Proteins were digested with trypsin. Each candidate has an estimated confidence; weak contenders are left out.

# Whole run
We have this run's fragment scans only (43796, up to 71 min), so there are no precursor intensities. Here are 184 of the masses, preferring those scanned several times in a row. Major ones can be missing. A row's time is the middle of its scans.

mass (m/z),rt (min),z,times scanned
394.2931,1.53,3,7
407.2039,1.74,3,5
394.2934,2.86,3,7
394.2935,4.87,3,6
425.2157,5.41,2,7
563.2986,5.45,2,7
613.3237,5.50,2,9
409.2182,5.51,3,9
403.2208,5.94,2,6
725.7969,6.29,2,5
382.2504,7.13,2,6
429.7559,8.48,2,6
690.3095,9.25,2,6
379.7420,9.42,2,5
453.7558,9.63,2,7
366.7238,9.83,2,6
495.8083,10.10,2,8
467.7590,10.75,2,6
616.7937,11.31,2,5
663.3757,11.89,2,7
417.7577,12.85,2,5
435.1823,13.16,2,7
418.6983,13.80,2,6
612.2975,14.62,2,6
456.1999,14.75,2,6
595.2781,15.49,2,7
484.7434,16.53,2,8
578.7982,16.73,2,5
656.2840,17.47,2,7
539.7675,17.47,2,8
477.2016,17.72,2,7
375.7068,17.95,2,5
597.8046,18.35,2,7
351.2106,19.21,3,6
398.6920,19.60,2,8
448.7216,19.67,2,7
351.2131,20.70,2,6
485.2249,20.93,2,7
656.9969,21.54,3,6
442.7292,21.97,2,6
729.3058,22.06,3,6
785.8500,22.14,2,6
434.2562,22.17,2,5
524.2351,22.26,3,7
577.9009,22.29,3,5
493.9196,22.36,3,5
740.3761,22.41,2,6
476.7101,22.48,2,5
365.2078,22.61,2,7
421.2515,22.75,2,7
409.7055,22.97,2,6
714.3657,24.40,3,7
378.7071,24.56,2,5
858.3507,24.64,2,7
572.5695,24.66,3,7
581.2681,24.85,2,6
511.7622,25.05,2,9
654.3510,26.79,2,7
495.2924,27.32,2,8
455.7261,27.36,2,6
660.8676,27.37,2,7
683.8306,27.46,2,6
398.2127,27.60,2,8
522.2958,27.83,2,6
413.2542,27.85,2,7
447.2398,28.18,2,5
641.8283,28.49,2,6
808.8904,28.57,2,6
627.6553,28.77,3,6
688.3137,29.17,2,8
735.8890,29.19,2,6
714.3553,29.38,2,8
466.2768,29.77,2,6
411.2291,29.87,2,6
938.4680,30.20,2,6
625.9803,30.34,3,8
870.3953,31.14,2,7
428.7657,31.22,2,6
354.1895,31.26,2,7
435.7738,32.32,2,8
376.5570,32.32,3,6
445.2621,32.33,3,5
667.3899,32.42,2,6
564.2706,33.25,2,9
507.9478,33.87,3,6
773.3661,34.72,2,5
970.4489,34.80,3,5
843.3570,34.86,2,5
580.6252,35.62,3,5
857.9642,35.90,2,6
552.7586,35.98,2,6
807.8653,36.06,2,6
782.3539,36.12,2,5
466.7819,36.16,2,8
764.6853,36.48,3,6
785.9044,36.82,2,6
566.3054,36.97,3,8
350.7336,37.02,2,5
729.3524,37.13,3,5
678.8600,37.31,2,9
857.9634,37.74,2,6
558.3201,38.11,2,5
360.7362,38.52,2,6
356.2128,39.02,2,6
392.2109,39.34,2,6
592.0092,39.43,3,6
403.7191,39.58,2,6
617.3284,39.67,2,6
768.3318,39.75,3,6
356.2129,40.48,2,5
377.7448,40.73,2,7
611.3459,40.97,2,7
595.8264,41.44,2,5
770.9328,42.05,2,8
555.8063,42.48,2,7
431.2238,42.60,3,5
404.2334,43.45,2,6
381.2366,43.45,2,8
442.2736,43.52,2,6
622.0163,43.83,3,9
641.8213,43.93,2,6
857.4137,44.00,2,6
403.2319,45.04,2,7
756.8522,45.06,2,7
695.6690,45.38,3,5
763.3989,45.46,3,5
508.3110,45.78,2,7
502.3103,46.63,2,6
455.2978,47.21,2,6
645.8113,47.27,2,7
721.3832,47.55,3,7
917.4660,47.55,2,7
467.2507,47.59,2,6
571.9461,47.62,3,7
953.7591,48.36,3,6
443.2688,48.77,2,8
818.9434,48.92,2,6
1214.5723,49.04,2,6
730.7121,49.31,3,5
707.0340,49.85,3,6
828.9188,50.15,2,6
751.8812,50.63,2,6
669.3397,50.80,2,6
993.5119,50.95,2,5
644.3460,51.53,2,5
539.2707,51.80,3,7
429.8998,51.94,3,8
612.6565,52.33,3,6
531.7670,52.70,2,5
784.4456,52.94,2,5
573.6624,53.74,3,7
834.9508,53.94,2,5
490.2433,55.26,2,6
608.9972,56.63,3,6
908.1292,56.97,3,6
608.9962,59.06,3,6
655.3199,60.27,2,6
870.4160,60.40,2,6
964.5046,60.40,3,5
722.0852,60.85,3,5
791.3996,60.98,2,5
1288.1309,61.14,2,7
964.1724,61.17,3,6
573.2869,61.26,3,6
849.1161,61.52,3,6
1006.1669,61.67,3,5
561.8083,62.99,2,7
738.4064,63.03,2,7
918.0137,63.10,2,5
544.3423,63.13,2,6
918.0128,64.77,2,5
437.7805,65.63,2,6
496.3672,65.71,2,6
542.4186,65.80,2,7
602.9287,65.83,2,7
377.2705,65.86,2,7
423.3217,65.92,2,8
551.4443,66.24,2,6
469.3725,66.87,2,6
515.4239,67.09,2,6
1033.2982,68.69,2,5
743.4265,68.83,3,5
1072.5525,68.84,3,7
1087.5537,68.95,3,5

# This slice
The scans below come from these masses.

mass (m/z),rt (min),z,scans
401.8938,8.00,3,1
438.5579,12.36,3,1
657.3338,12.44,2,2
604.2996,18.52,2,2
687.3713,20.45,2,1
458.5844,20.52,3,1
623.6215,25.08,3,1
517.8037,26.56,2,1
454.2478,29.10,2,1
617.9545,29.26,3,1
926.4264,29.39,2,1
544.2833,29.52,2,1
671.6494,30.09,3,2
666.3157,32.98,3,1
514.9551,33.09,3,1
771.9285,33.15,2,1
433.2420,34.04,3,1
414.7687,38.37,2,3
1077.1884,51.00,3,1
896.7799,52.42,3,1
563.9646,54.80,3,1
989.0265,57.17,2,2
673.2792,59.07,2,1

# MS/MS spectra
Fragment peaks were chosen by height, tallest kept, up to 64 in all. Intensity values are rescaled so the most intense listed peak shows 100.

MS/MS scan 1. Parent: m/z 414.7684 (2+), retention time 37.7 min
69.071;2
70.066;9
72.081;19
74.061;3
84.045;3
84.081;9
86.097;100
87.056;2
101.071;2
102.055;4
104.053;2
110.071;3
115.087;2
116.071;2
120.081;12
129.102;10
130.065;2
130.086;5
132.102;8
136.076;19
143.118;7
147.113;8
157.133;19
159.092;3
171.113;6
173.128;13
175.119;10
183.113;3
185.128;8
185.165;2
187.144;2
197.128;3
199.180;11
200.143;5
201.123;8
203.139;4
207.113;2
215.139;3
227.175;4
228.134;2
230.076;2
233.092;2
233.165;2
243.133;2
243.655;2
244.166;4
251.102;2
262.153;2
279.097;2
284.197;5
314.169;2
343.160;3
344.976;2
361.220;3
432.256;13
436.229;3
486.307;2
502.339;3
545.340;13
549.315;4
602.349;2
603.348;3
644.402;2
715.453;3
Shortlist:
1. LGLIAVSR, 50%
2. LGIIAVSR, 50%
The sequence fits with Ile and with Leu.
Peaks accounted for (best match): 175.12 (y1) | 262.15 (y2) | 361.22 (y3) | 432.26 (y4) | 545.34 (y5) | 171.11 (b2) | 284.20 (b3) | 143.12 (a2) | 157.13 (internal IA-CO) | 185.13 (internal IA) | 199.18 (internal LI-CO) | 227.18 (internal LI) | 72.08 (imm V) | 86.10 (imm L/I)

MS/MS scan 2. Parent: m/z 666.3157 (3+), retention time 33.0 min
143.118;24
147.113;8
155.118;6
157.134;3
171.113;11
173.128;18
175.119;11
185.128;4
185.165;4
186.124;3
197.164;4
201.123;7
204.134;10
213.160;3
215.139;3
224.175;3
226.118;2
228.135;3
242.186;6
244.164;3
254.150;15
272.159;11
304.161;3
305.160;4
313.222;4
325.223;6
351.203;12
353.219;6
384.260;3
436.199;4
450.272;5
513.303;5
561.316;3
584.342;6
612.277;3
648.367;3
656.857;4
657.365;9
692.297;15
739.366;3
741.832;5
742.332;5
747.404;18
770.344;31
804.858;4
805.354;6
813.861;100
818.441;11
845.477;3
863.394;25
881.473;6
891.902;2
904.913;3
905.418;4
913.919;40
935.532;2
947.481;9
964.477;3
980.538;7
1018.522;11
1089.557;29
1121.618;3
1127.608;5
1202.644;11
Shortlist:
1. GITVSGVC[Carbamidomethyl]C[Carbamidomethyl]TSNEVAMRR, 90%
Peaks accounted for: 175.12 (y1) | 692.30 (y11++) | 741.83 (y12++) | 770.34 (y13++) | 813.86 (y14++) | 863.39 (y15++) | 913.92 (y16++) | 171.11 (b2) | 272.16 (b3) | 804.86 (y14-H2O++) | 805.35 (y14-NH3++) | 904.91 (y16-H2O++) | 254.15 (b3-H2O) | 353.22 (b4-H2O) | 143.12 (a2) | 244.16 (a3) | 173.13 (internal TV-CO) | 201.12 (internal TV) | 215.14 (internal IT) | 742.33 (y12++ isotope) | 905.42 (y16-H2O++ isotope)

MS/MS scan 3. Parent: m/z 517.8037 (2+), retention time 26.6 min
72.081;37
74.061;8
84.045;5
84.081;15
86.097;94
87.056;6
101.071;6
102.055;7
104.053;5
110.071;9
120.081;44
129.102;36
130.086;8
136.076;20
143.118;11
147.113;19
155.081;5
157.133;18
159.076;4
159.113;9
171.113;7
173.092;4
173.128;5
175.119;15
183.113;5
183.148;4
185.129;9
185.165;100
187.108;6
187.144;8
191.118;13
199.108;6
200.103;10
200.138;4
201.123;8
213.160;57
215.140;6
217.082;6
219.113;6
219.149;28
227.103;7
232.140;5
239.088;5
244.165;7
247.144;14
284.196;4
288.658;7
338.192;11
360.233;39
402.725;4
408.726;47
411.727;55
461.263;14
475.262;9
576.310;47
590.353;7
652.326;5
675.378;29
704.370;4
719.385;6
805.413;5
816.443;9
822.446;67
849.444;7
Shortlist:
1. LVFVTDKGR, 99%
Peaks accounted for: 175.12 (y1) | 232.14 (y2) | 475.26 (y4) | 576.31 (y5) | 288.66 (y5++) | 338.19 (y6++) | 822.45 (y7) | 411.73 (y7++) | 461.26 (y8++) | 213.16 (b2) | 675.38 (b6) | 805.41 (y7-NH3) | 402.73 (y7-H2O++) | 185.17 (a2) | 173.13 (internal VT-CO) | 183.11 (internal VT-H2O) | 201.12 (internal VT) | 217.08 (internal TD) | 219.15 (internal VF-CO) | 247.14 (internal VF) | 72.08 (imm V) | 74.06 (imm T) | 84.08 (imm K-NH3) | 86.10 (imm L/I) | 120.08 (imm F)

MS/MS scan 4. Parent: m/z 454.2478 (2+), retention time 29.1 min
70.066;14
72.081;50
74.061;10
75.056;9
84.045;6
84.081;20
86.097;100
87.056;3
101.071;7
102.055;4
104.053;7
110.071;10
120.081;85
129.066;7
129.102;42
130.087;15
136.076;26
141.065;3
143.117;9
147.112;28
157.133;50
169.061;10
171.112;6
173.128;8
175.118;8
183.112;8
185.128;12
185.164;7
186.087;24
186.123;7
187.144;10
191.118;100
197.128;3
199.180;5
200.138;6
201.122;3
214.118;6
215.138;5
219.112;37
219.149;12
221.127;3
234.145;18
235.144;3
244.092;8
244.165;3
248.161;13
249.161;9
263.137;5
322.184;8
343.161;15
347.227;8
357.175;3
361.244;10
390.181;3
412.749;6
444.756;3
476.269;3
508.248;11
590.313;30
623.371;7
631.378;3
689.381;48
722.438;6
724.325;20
Shortlist:
1. AFVNEISK, 99%
Peaks accounted for: 147.11 (y1) | 234.15 (y2) | 347.23 (y3) | 476.27 (y4) | 590.31 (y5) | 689.38 (y6) | 219.11 (b2) | 129.10 (y1-H2O) | 130.09 (y1-NH3) | 191.12 (a2) | 173.13 (internal IS-CO) | 183.11 (internal IS-H2O) | 186.12 (internal VN-CO) | 201.12 (internal IS) | 214.12 (internal VN) | 244.09 (internal NE) | 343.16 (internal VNE) | 357.18 (internal NEI) | 72.08 (imm V) | 84.05 (imm E-H2O) | 84.08 (imm K-NH3) | 86.10 (imm L/I) | 87.06 (imm N) | 102.06 (imm E) | 120.08 (imm F)

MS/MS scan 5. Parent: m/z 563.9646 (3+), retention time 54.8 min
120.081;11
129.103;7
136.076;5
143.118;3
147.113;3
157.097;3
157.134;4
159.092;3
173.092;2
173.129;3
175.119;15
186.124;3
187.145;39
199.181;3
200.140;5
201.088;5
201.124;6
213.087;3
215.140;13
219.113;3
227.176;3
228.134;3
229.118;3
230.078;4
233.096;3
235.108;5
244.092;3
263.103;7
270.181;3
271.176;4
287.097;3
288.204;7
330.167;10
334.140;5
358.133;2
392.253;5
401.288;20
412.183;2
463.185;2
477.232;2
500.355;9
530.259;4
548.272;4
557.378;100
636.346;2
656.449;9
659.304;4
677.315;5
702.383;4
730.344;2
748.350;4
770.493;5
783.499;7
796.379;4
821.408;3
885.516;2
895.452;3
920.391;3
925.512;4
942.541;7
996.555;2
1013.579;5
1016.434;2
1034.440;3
Shortlist: no peptide assigned

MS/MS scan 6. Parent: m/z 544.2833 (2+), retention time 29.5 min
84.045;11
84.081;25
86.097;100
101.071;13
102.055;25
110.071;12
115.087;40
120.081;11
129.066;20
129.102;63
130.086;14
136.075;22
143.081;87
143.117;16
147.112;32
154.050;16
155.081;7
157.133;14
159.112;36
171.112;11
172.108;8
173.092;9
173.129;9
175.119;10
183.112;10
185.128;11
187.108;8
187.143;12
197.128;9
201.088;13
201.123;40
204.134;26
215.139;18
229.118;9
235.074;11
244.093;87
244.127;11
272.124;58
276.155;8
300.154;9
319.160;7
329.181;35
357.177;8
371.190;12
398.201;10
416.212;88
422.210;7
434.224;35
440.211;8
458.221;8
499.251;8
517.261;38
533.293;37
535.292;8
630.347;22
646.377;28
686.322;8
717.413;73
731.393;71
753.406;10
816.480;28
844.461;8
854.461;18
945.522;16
Shortlist:
1. AGDITITPDGK, 99%
Peaks accounted for: 147.11 (y1) | 204.13 (y2) | 319.16 (y3) | 416.21 (y4) | 517.26 (y5) | 630.35 (y6) | 731.39 (y7) | 129.07 (b2) | 244.09 (b3) | 357.18 (b4) | 458.22 (b5) | 129.10 (y1-H2O) | 130.09 (y1-NH3) | 187.11 (y2-NH3) | 398.20 (y4-H2O) | 499.25 (y5-H2O) | 440.21 (b5-H2O) | 101.07 (a2) | 329.18 (a4) | 84.08 (imm K-NH3) | 86.10 (imm L/I)
Probably mixed in: AAEVALVGTEK (2+), giving 143.08 (b2) | 272.12 (b3) | 276.16 (y2) | 371.19 (b4) | 434.22 (y4) | 533.29 (y5) | 646.38 (y6) | 717.41 (y7) | 816.48 (y8) | 945.52 (y9)

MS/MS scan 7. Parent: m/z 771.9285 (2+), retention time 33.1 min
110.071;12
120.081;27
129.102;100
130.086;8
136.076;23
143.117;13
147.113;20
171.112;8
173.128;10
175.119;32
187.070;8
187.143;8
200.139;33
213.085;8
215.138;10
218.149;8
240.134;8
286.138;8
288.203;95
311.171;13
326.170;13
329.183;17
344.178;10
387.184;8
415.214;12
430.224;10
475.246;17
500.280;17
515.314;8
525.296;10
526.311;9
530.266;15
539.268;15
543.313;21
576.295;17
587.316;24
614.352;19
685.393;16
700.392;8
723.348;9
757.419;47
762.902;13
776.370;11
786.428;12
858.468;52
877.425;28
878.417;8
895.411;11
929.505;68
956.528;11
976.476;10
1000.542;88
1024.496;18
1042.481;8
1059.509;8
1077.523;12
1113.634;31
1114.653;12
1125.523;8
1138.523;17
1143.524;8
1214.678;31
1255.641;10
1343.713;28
Shortlist:
1. AKETLAATGISPDIR, 99%
Peaks accounted for: 175.12 (y1) | 288.20 (y2) | 500.28 (y4) | 587.32 (y5) | 700.39 (y6) | 757.42 (y7) | 858.47 (y8) | 929.51 (y9) | 1000.54 (y10) | 1113.63 (y11) | 1214.68 (y12) | 1343.71 (y13) | 200.14 (b2) | 329.18 (b3) | 430.22 (b4) | 543.31 (b5) | 614.35 (b6) | 685.39 (b7) | 786.43 (b8) | 956.53 (b10) | 1255.64 (b13) | 311.17 (b3-H2O) | 525.30 (b5-H2O) | 515.31 (a5) | 143.12 (internal GI-CO) | 171.11 (internal GI) | 187.14 (internal TL-CO) | 213.09 (internal PD) | 215.14 (internal TL) | 326.17 (internal PDI) | 344.18 (internal ETL)

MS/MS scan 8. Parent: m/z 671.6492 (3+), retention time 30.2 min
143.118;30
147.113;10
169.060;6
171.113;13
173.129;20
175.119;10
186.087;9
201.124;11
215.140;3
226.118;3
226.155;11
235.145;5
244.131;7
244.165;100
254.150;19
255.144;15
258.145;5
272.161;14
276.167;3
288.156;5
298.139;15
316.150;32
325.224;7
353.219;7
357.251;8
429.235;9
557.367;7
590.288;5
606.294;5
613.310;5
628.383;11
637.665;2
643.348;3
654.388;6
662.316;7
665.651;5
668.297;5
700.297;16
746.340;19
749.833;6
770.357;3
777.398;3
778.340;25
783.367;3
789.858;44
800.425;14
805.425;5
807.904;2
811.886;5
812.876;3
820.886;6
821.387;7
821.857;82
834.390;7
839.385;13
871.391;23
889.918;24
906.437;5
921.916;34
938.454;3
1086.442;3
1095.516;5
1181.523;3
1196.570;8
Against scan 2, the neutral mass is about 16.00 Da heavier. Shared peaks include that scan's b2, b3 and y1. Moved by the same mass, divided by the ion's charge: that scan's y11++ to 700.30, y12++ to 749.83, y13++ to 778.34, y14++ to 821.86, y15++ to 871.39.
Shortlist:
1. GITVSGVC[Carbamidomethyl]C[Carbamidomethyl]TSNEVAM[Oxidation]RR, 90%
Peaks accounted for: 175.12 (y1) | 777.40 (y6) | 700.30 (y11++) | 749.83 (y12++) | 778.34 (y13++) | 821.86 (y14++) | 871.39 (y15++) | 921.92 (y16++) | 171.11 (b2) | 272.16 (b3) | 668.30 (y11-CH4SO++) | 746.34 (y13-CH4SO++) | 789.86 (y14-CH4SO++) | 889.92 (y16-CH4SO++) | 254.15 (b3-H2O) | 353.22 (b4-H2O) | 143.12 (a2) | 244.17 (a3) | 665.65 (precursor-H2O+++) | 173.13 (internal TV-CO) | 201.12 (internal TV) | 215.14 (internal IT) | 226.12 (internal VSG-H2O) | 244.13 (internal VSG) | 288.16 (internal TVS)

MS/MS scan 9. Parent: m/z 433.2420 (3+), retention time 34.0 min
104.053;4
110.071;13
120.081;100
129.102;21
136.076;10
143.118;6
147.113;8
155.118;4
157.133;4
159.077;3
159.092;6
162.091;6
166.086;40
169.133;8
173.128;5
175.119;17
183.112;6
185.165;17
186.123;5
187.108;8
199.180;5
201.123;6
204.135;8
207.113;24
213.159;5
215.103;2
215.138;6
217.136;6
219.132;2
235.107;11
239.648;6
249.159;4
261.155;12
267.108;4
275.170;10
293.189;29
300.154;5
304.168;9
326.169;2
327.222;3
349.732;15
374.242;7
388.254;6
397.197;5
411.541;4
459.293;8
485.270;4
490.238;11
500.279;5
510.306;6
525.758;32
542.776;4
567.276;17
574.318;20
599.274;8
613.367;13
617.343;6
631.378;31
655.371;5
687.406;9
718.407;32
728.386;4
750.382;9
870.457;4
Shortlist:
1. LVDVSQHMIVR via the M+1 peak, 70%
Peaks accounted for: 175.12 (y1) | 655.37 (y5) | 870.46 (y7) | 485.27 (y8++) | 542.78 (y9++) | 213.16 (b2) | 185.17 (a2) | 104.05 (imm M) | 110.07 (imm H)

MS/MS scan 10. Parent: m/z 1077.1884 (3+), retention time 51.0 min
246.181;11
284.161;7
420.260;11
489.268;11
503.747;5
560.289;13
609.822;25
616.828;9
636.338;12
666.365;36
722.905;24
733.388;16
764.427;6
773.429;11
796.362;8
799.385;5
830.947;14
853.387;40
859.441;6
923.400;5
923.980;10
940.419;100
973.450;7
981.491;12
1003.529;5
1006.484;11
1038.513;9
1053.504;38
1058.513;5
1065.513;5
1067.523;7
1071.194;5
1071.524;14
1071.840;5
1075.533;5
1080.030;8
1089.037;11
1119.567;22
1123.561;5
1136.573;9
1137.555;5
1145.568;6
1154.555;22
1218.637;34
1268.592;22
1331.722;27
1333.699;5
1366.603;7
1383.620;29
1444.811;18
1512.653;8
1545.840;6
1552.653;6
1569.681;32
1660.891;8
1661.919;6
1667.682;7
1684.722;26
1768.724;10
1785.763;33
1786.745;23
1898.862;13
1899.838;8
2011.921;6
Shortlist:
1. KKYPTDGSEIVLLTDGEDNTISGC[Carbamidomethyl]FNEVK, 99%
Peaks accounted for: 246.18 (y2) | 489.27 (y4) | 636.34 (y5) | 796.36 (y6) | 853.39 (y7) | 940.42 (y8) | 1053.50 (y9) | 1154.56 (y10) | 1268.59 (y11) | 1383.62 (y12) | 1512.65 (y13) | 1569.68 (y14) | 1684.72 (y15) | 1785.76 (y16) | 1898.86 (y17) | 2011.92 (y18) | 420.26 (b3) | 733.39 (b6) | 1006.48 (b9) | 503.75 (b9++) | 1119.57 (b10) | 560.29 (b10++) | 1218.64 (b11) | 609.82 (b11++) | 1331.72 (b12) | 666.37 (b12++) | 1444.81 (b13) | 722.91 (b13++) | 1545.84 (b14) | 773.43 (b14++) | 1660.89 (b15) | 830.95 (b15++) | 923.98 (b17++) | 981.49 (b18++) | 1038.51 (b19++) | 1089.04 (b20++) | 1145.57 (b21++) | 923.40 (y8-NH3) | 1366.60 (y12-NH3) | 1552.65 (y14-NH3) | 1667.68 (y15-NH3) | 1768.72 (y16-NH3) | 764.43 (b14-H2O++) | 1080.03 (b20-H2O++) | 1136.57 (b21-H2O++) | 1071.19 (precursor-H2O+++) | 1071.52 (precursor-NH3+++)

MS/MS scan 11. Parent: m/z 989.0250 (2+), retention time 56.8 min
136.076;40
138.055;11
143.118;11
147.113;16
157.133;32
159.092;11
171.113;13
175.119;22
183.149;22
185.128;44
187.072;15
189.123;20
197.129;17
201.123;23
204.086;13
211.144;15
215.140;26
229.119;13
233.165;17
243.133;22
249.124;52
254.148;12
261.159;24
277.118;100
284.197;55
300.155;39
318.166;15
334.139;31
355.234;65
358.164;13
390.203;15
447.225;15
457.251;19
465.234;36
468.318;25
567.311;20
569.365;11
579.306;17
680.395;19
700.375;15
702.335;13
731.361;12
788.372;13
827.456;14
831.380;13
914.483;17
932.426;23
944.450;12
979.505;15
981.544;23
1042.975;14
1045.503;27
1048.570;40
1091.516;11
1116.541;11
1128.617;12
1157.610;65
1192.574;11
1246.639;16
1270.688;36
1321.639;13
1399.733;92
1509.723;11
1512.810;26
Shortlist:
1. AIVALTEESKDIEIFEGL, 99%
Peaks accounted for: 189.12 (y2) | 318.17 (y3) | 465.23 (y4) | 1509.72 (y13) | 185.13 (b2) | 284.20 (b3) | 355.23 (b4) | 468.32 (b5) | 569.37 (b6) | 827.46 (b8) | 914.48 (b9) | 1157.61 (b11) | 579.31 (b11++) | 1270.69 (b12) | 1399.73 (b13) | 700.38 (b13++) | 1512.81 (b14) | 171.11 (y2-H2O) | 300.16 (y3-H2O) | 447.23 (y4-H2O) | 680.40 (b7-H2O) | 157.13 (a2) | 187.07 (internal EG) | 197.13 (internal LT-H2O) | 201.12 (internal DI-CO) | 215.14 (internal LT) | 229.12 (internal DI) | 233.17 (internal IF-CO) | 243.13 (internal IE) | 249.12 (internal FE-CO) | 261.16 (internal IF) | 277.12 (internal FE) | 334.14 (internal FEG) | 390.20 (internal EIF)

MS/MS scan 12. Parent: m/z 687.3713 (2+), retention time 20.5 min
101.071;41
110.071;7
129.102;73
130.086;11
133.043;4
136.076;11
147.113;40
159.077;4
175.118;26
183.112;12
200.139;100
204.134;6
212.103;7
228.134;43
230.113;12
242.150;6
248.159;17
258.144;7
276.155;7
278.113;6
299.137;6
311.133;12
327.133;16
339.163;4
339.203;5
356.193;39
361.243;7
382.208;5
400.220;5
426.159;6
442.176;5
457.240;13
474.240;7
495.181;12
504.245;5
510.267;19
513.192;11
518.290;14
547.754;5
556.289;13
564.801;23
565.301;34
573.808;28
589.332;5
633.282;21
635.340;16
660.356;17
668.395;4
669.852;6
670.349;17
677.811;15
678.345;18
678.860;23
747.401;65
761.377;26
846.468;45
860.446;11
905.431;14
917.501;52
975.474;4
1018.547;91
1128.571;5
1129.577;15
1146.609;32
Shortlist:
1. NLQTAVSAANKEK, 99%
Peaks accounted for: 147.11 (y1) | 276.16 (y2) | 518.29 (y4) | 589.33 (y5) | 660.36 (y6) | 747.40 (y7) | 846.47 (y8) | 917.50 (y9) | 1018.55 (y10) | 1146.61 (y11) | 573.81 (y11++) | 228.13 (b2) | 356.19 (b3) | 457.24 (b4) | 129.10 (y1-H2O) | 130.09 (y1-NH3) | 258.14 (y2-H2O) | 1129.58 (y11-NH3) | 564.80 (y11-H2O++) | 565.30 (y11-NH3++) | 339.16 (b3-NH3) | 510.27 (b5-H2O) | 200.14 (a2) | 678.86 (precursor-NH3++) | 159.08 (internal SA) | 212.10 (internal QT-H2O) | 230.11 (internal QT) | 242.15 (internal LQ) | 400.22 (internal QTAV) | 101.07 (imm Q)

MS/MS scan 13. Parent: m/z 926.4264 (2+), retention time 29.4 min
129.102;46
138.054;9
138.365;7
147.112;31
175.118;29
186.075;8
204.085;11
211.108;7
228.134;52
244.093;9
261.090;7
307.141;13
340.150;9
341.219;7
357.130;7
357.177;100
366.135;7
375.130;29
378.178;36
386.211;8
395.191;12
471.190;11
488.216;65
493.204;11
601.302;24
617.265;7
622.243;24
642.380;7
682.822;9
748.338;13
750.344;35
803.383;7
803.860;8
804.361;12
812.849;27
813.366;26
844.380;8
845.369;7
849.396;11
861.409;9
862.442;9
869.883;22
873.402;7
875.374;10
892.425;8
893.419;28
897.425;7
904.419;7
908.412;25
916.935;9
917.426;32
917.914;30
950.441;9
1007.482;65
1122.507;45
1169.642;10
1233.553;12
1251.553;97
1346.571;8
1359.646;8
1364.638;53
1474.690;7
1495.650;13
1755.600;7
Shortlist:
1. LNEMIEDGTVKEDAC[Carbamidomethyl]K, 99%
Peaks accounted for: 147.11 (y1) | 307.14 (y2) | 378.18 (y3) | 493.20 (y4) | 622.24 (y5) | 750.34 (y6) | 1007.48 (y9) | 1122.51 (y10) | 1251.55 (y11) | 1364.64 (y12) | 682.82 (y12++) | 748.34 (y13++) | 869.88 (y15++) | 228.13 (b2) | 357.18 (b3) | 488.22 (b4) | 601.30 (b5) | 845.37 (b7) | 1359.65 (b12) | 1474.69 (b13) | 129.10 (y1-H2O) | 1233.55 (y11-H2O) | 617.27 (y11-H2O++) | 803.86 (y14-H2O++) | 211.11 (b2-NH3) | 340.15 (b3-NH3) | 471.19 (b4-NH3) | 844.38 (b15-H2O++) | 917.43 (precursor-H2O++) | 917.91 (precursor-NH3++) | 244.09 (internal NE) | 261.09 (internal EM) | 375.13 (internal NEM) | 804.36 (y14-H2O++ isotope)

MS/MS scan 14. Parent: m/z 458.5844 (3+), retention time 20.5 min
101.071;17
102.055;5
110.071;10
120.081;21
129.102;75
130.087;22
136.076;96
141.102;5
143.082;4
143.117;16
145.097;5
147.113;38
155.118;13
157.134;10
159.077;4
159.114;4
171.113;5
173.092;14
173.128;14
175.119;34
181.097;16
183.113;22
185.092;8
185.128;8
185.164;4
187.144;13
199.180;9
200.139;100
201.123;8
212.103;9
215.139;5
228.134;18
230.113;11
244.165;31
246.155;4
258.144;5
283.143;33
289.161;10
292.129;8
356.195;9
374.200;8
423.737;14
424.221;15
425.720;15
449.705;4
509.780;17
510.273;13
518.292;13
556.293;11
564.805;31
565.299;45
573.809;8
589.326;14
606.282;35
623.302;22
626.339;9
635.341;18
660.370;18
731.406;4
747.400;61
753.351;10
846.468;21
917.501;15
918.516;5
The same neutral mass as scan 12, in a different charge state and at about the same time. Shared peaks include that scan's y1, y4, y5, y6, y7, y8, y9 and y11++.
Shortlist:
1. NLQTAVSAANKEK, 99%
Peaks accounted for: 147.11 (y1) | 518.29 (y4) | 589.33 (y5) | 660.37 (y6) | 747.40 (y7) | 374.20 (y7++) | 846.47 (y8) | 423.74 (y8++) | 917.50 (y9) | 509.78 (y10++) | 573.81 (y11++) | 228.13 (b2) | 356.20 (b3) | 129.10 (y1-H2O) | 130.09 (y1-NH3) | 258.14 (y2-H2O) | 564.81 (y11-H2O++) | 565.30 (y11-NH3++) | 510.27 (b5-H2O) | 200.14 (a2) | 143.08 (internal AA) | 143.12 (internal AV-CO) | 145.10 (internal TA-CO) | 159.08 (internal SA) | 171.11 (internal AV) | 173.09 (internal TA) | 212.10 (internal QT-H2O) | 230.11 (internal QT) | 101.07 (imm Q) | 102.06 (imm E)

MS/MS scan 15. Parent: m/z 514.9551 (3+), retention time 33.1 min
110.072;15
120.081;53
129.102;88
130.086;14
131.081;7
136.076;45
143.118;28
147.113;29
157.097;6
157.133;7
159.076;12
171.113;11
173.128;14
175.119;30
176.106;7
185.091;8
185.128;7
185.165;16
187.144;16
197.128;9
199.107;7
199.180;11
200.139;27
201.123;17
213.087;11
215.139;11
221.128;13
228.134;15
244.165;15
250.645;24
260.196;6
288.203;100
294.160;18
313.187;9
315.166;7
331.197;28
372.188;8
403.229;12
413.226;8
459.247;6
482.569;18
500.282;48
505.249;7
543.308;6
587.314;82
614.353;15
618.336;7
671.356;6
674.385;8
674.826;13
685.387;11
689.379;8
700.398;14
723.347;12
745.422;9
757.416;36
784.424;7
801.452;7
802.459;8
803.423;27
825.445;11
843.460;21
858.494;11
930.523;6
The same neutral mass as scan 7, at another charge and at about the same time. Recurring here: that scan's b6, b7, y1, y2, y4, y5, y6 and y7.
Shortlist:
1. AKETLAATGISPDIR, 99%
Peaks accounted for: 175.12 (y1) | 288.20 (y2) | 403.23 (y3) | 500.28 (y4) | 250.65 (y4++) | 587.31 (y5) | 294.16 (y5++) | 700.40 (y6) | 757.42 (y7) | 200.14 (b2) | 543.31 (b5) | 614.35 (b6) | 685.39 (b7) | 843.46 (b9) | 825.45 (b9-H2O) | 413.23 (b9-H2O++)

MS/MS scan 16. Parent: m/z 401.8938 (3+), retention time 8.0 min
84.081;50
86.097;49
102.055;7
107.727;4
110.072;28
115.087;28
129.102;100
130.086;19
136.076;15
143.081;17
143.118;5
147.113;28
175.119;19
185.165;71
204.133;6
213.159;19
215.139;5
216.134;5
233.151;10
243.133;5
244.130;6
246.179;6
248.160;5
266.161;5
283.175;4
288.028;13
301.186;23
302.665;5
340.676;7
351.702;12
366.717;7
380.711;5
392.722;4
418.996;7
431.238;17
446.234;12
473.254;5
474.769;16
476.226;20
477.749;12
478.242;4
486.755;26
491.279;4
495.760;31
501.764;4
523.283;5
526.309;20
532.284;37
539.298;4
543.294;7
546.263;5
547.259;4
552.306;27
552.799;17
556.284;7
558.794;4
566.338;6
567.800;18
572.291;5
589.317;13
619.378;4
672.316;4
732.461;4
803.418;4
Shortlist:
1. VLEASHHKPGK via the M+1 peak, 99%
Peaks accounted for: 147.11 (y1) | 204.13 (y2) | 301.19 (y3) | 566.34 (y5) | 431.24 (y8++) | 495.76 (y9++) | 552.31 (y10++) | 213.16 (b2) | 129.10 (y1-H2O) | 130.09 (y1-NH3) | 283.18 (y3-H2O) | 486.76 (y9-H2O++) | 543.29 (y10-H2O++) | 185.17 (a2) | 84.08 (imm K-NH3) | 86.10 (imm L/I) | 102.06 (imm E) | 110.07 (imm H)

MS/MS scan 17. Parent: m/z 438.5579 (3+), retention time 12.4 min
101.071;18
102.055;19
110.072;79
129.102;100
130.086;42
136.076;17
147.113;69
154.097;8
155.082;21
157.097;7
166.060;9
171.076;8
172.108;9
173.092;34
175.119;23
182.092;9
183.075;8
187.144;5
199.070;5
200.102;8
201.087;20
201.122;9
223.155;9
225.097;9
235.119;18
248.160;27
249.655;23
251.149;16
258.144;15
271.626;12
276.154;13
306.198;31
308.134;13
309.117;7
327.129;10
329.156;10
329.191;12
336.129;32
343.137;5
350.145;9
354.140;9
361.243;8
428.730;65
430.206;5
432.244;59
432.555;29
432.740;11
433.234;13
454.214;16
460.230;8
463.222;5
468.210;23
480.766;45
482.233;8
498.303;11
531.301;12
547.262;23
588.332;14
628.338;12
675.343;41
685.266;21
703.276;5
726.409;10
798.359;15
Shortlist:
1. ESHPHDIHITK, 99%
Peaks accounted for: 147.11 (y1) | 248.16 (y2) | 361.24 (y3) | 498.30 (y4) | 249.66 (y4++) | 306.20 (y5++) | 726.41 (y6) | 432.24 (y7++) | 480.77 (y8++) | 354.14 (b3) | 703.28 (b6) | 129.10 (y1-H2O) | 130.09 (y1-NH3) | 199.07 (b2-H2O) | 336.13 (b3-H2O) | 685.27 (b6-H2O) | 343.14 (b6-H2O++) | 798.36 (b7-H2O) | 468.21 (b8-H2O++) | 102.06 (a1) | 432.56 (precursor-H2O+++) | 223.16 (internal IH-CO) | 225.10 (internal SH) | 235.12 (internal HP) | 251.15 (internal IH) | 350.15 (internal PHD) | 110.07 (imm H)

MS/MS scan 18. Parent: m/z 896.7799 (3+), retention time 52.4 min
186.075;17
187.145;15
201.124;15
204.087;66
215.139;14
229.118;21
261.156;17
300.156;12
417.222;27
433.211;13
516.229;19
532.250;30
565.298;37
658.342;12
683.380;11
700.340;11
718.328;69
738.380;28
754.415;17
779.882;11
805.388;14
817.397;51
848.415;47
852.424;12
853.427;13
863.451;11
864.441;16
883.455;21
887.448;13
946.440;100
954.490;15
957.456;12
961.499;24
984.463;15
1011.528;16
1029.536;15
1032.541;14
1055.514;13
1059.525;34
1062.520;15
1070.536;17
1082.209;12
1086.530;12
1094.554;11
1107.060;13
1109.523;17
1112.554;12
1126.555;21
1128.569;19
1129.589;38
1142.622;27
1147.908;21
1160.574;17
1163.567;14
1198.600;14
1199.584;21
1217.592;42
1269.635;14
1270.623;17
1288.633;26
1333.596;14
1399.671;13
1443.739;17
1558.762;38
Shortlist:
1. LGFDPIRTELWDDPAITENKDNK via the M+1 peak, 90%
Peaks accounted for: 261.16 (y2) | 848.42 (y7) | 961.50 (y8) | 1032.54 (y9) | 1129.59 (y10) | 565.30 (y10++) | 433.21 (b4) | 1029.54 (b9) | 1142.62 (b10) | 1443.74 (b12) | 1558.76 (b13) | 779.88 (b13++) | 1112.55 (y10-NH3) | 1070.54 (y18-H2O++) | 1011.53 (b9-H2O)

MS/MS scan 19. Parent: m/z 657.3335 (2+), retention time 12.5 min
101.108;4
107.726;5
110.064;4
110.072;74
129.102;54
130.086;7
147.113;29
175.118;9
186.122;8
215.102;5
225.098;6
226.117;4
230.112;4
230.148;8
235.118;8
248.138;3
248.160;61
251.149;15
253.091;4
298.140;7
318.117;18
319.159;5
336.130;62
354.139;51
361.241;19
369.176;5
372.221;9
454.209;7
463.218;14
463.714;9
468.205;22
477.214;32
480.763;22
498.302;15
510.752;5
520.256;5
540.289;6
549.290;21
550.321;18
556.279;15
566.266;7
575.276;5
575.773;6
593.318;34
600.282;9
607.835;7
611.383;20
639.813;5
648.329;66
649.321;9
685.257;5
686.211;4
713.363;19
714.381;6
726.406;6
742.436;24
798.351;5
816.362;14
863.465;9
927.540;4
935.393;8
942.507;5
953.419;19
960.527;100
Same neutral mass as scan 17, in a different charge state and at about the same time. The peaks in common include scan 17's b3, y1, y2, y3, y4, y6 and y8++.
Shortlist:
1. ESHPHDIHITK, 99%
Peaks accounted for: 147.11 (y1) | 248.16 (y2) | 361.24 (y3) | 498.30 (y4) | 611.38 (y5) | 726.41 (y6) | 863.47 (y7) | 960.53 (y8) | 480.76 (y8++) | 549.29 (y9++) | 354.14 (b3) | 816.36 (b7) | 953.42 (b8) | 477.21 (b8++) | 129.10 (y1-H2O) | 130.09 (y1-NH3) | 230.15 (y2-H2O) | 942.51 (y8-H2O) | 540.29 (y9-H2O++) | 336.13 (b3-H2O) | 685.26 (b6-H2O) | 798.35 (b7-H2O) | 935.39 (b8-H2O) | 468.21 (b8-H2O++) | 575.28 (b10-H2O++) | 648.33 (precursor-H2O++) | 225.10 (internal SH) | 235.12 (internal HP) | 251.15 (internal IH) | 253.09 (internal HD) | 600.28 (internal PHDIH) | 101.11 (imm K) | 110.07 (imm H) | 575.77 (b10-H2O++ isotope)

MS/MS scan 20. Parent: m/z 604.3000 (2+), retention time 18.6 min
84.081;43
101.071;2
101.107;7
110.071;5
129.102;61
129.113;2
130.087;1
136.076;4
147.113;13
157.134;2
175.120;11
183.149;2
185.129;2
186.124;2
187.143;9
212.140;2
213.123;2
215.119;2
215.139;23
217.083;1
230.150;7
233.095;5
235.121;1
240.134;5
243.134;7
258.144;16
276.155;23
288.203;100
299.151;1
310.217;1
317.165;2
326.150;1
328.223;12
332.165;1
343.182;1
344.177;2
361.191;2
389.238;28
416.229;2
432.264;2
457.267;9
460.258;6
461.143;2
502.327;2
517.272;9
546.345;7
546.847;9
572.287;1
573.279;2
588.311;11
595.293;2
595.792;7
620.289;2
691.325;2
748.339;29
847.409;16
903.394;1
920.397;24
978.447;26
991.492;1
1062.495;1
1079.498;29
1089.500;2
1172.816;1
Shortlist:
1. KTMVC[Carbamidomethyl]AGGDIR, 99%
Peaks accounted for: 175.12 (y1) | 288.20 (y2) | 517.27 (y5) | 588.31 (y6) | 847.41 (y8) | 978.45 (y9) | 1079.50 (y10) | 230.15 (b2) | 361.19 (b3) | 460.26 (b4) | 620.29 (b5) | 691.33 (b6) | 920.40 (b9) | 212.14 (b2-H2O) | 213.12 (b2-NH3) | 343.18 (b3-H2O) | 101.11 (a1) | 432.26 (a4) | 595.29 (precursor-H2O++) | 595.79 (precursor-NH3++) | 233.10 (internal TM) | 332.17 (internal TMV) | 84.08 (imm K-NH3) | 129.11 (imm R)

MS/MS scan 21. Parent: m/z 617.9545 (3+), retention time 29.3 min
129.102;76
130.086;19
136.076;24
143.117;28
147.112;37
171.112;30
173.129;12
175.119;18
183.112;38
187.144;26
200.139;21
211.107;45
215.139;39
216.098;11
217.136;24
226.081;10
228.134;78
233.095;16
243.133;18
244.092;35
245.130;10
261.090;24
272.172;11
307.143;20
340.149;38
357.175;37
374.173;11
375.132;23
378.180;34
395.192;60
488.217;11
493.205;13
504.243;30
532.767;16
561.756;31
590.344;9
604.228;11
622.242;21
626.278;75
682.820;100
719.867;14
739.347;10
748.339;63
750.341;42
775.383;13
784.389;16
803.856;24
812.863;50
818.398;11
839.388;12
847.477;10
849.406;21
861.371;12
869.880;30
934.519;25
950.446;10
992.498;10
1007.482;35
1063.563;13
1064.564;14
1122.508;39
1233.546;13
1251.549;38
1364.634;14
The same neutral mass as scan 13, in a different charge state and at about the same time. Recurring here: scan 13's y6, y9, y10, y11, y12, y12++, y13++ and y15++.
Shortlist:
1. LNEMIEDGTVKEDAC[Carbamidomethyl]K, 99%
Peaks accounted for: 147.11 (y1) | 307.14 (y2) | 378.18 (y3) | 493.21 (y4) | 622.24 (y5) | 750.34 (y6) | 849.41 (y7) | 1007.48 (y9) | 504.24 (y9++) | 1122.51 (y10) | 561.76 (y10++) | 1251.55 (y11) | 626.28 (y11++) | 1364.63 (y12) | 682.82 (y12++) | 748.34 (y13++) | 812.86 (y14++) | 869.88 (y15++) | 228.13 (b2) | 357.18 (b3) | 488.22 (b4) | 129.10 (y1-H2O) | 130.09 (y1-NH3) | 1233.55 (y11-H2O) | 803.86 (y14-H2O++) | 861.37 (y15-NH3++) | 211.11 (b2-NH3) | 340.15 (b3-NH3) | 200.14 (a2) | 215.14 (internal IE-CO) | 216.10 (internal NE-CO) | 217.14 (internal MI-CO) | 226.08 (internal NE-H2O) | 233.10 (internal EM-CO) | 243.13 (internal IE) | 244.09 (internal NE) | 245.13 (internal MI) | 261.09 (internal EM) | 374.17 (internal EMI) | 375.13 (internal NEM)

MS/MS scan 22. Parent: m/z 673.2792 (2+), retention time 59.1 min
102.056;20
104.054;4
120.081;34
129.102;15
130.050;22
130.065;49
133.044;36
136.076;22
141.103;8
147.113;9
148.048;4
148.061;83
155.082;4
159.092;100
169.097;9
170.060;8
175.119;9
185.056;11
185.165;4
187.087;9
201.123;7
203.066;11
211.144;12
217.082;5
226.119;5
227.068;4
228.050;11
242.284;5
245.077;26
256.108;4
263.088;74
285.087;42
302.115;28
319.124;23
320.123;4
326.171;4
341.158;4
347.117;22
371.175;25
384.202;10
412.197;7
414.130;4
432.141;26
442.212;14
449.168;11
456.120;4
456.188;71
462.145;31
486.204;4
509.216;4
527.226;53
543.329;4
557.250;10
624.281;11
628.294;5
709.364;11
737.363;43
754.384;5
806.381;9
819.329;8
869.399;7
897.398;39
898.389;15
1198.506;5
Shortlist:
1. APGWDPLC[Carbamidomethyl]WDE, 99%
Peaks accounted for: 148.06 (y1) | 263.09 (y2) | 449.17 (y3) | 819.33 (y6) | 169.10 (b2) | 226.12 (b3) | 412.20 (b4) | 527.23 (b5) | 624.28 (b6) | 737.36 (b7) | 897.40 (b8) | 1198.51 (b10) | 130.05 (y1-H2O) | 245.08 (y2-H2O) | 509.22 (b5-H2O) | 141.10 (a2) | 384.20 (a4) | 709.36 (a7) | 869.40 (a8) | 155.08 (internal PG) | 211.14 (internal PL) | 302.12 (internal WD) | 319.12 (internal C[Carbamidomethyl]W-CO) | 326.17 (internal DPL) | 347.12 (internal C[Carbamidomethyl]W) | 371.18 (internal PLC[Carbamidomethyl]) | 456.19 (internal PGWD) | 462.15 (internal C[Carbamidomethyl]WD) | 486.20 (internal DPLC[Carbamidomethyl]) | 102.06 (imm E) | 133.04 (imm C(cam)) | 159.09 (imm W)

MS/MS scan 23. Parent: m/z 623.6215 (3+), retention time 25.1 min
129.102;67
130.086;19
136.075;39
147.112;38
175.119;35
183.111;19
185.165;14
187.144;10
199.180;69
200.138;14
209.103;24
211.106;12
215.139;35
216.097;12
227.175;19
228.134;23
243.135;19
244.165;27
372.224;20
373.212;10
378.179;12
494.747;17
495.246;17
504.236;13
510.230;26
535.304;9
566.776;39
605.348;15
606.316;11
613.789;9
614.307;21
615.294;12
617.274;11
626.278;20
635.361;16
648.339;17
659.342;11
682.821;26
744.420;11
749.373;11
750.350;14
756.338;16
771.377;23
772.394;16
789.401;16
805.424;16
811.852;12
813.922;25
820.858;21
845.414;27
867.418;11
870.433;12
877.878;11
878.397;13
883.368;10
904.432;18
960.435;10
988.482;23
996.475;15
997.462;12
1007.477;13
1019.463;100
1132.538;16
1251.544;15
Shortlist:
1. LNEM[Oxidation]IEDGTVKEDAC[Carbamidomethyl]K via the M+1 peak, 99%
Peaks accounted for: 147.11 (y1) | 378.18 (y3) | 750.35 (y6) | 1007.48 (y9) | 504.24 (y9++) | 1251.54 (y11) | 626.28 (y11++) | 682.82 (y12++) | 756.34 (y13++) | 820.86 (y14++) | 877.88 (y15++) | 228.13 (b2) | 129.10 (y1-H2O) | 130.09 (y1-NH3) | 811.85 (y14-H2O++) | 211.11 (b2-NH3) | 615.29 (b11-NH3++) | 200.14 (a2) | 617.27 (precursor-H2O+++)

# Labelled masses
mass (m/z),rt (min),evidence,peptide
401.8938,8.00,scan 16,VLEASHHKPGK via the M+1 peak
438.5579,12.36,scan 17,ESHPHDIHITK
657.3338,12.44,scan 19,ESHPHDIHITK
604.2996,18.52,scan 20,KTMVC[Carbamidomethyl]AGGDIR
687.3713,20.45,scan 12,NLQTAVSAANKEK
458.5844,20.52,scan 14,NLQTAVSAANKEK
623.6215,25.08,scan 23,LNEM[Oxidation]IEDGTVKEDAC[Carbamidomethyl]K via the M+1 peak
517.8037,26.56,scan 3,LVFVTDKGR
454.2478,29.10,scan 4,AFVNEISK
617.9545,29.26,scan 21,LNEMIEDGTVKEDAC[Carbamidomethyl]K
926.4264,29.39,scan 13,LNEMIEDGTVKEDAC[Carbamidomethyl]K
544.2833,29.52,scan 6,AGDITITPDGK
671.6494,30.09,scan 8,GITVSGVC[Carbamidomethyl]C[Carbamidomethyl]TSNEVAM[Oxidation]RR
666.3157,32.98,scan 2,GITVSGVC[Carbamidomethyl]C[Carbamidomethyl]TSNEVAMRR
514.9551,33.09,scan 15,AKETLAATGISPDIR
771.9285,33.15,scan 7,AKETLAATGISPDIR
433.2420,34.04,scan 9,LVDVSQHMIVR via the M+1 peak (uncertain)
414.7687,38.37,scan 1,LGLIAVSR (I or L uncertain)
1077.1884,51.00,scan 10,KKYPTDGSEIVLLTDGEDNTISGC[Carbamidomethyl]FNEVK
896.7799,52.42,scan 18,LGFDPIRTELWDDPAITENKDNK via the M+1 peak
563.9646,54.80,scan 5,unknown
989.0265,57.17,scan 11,AIVALTEESKDIEIFEGL
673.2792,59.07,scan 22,APGWDPLC[Carbamidomethyl]WDE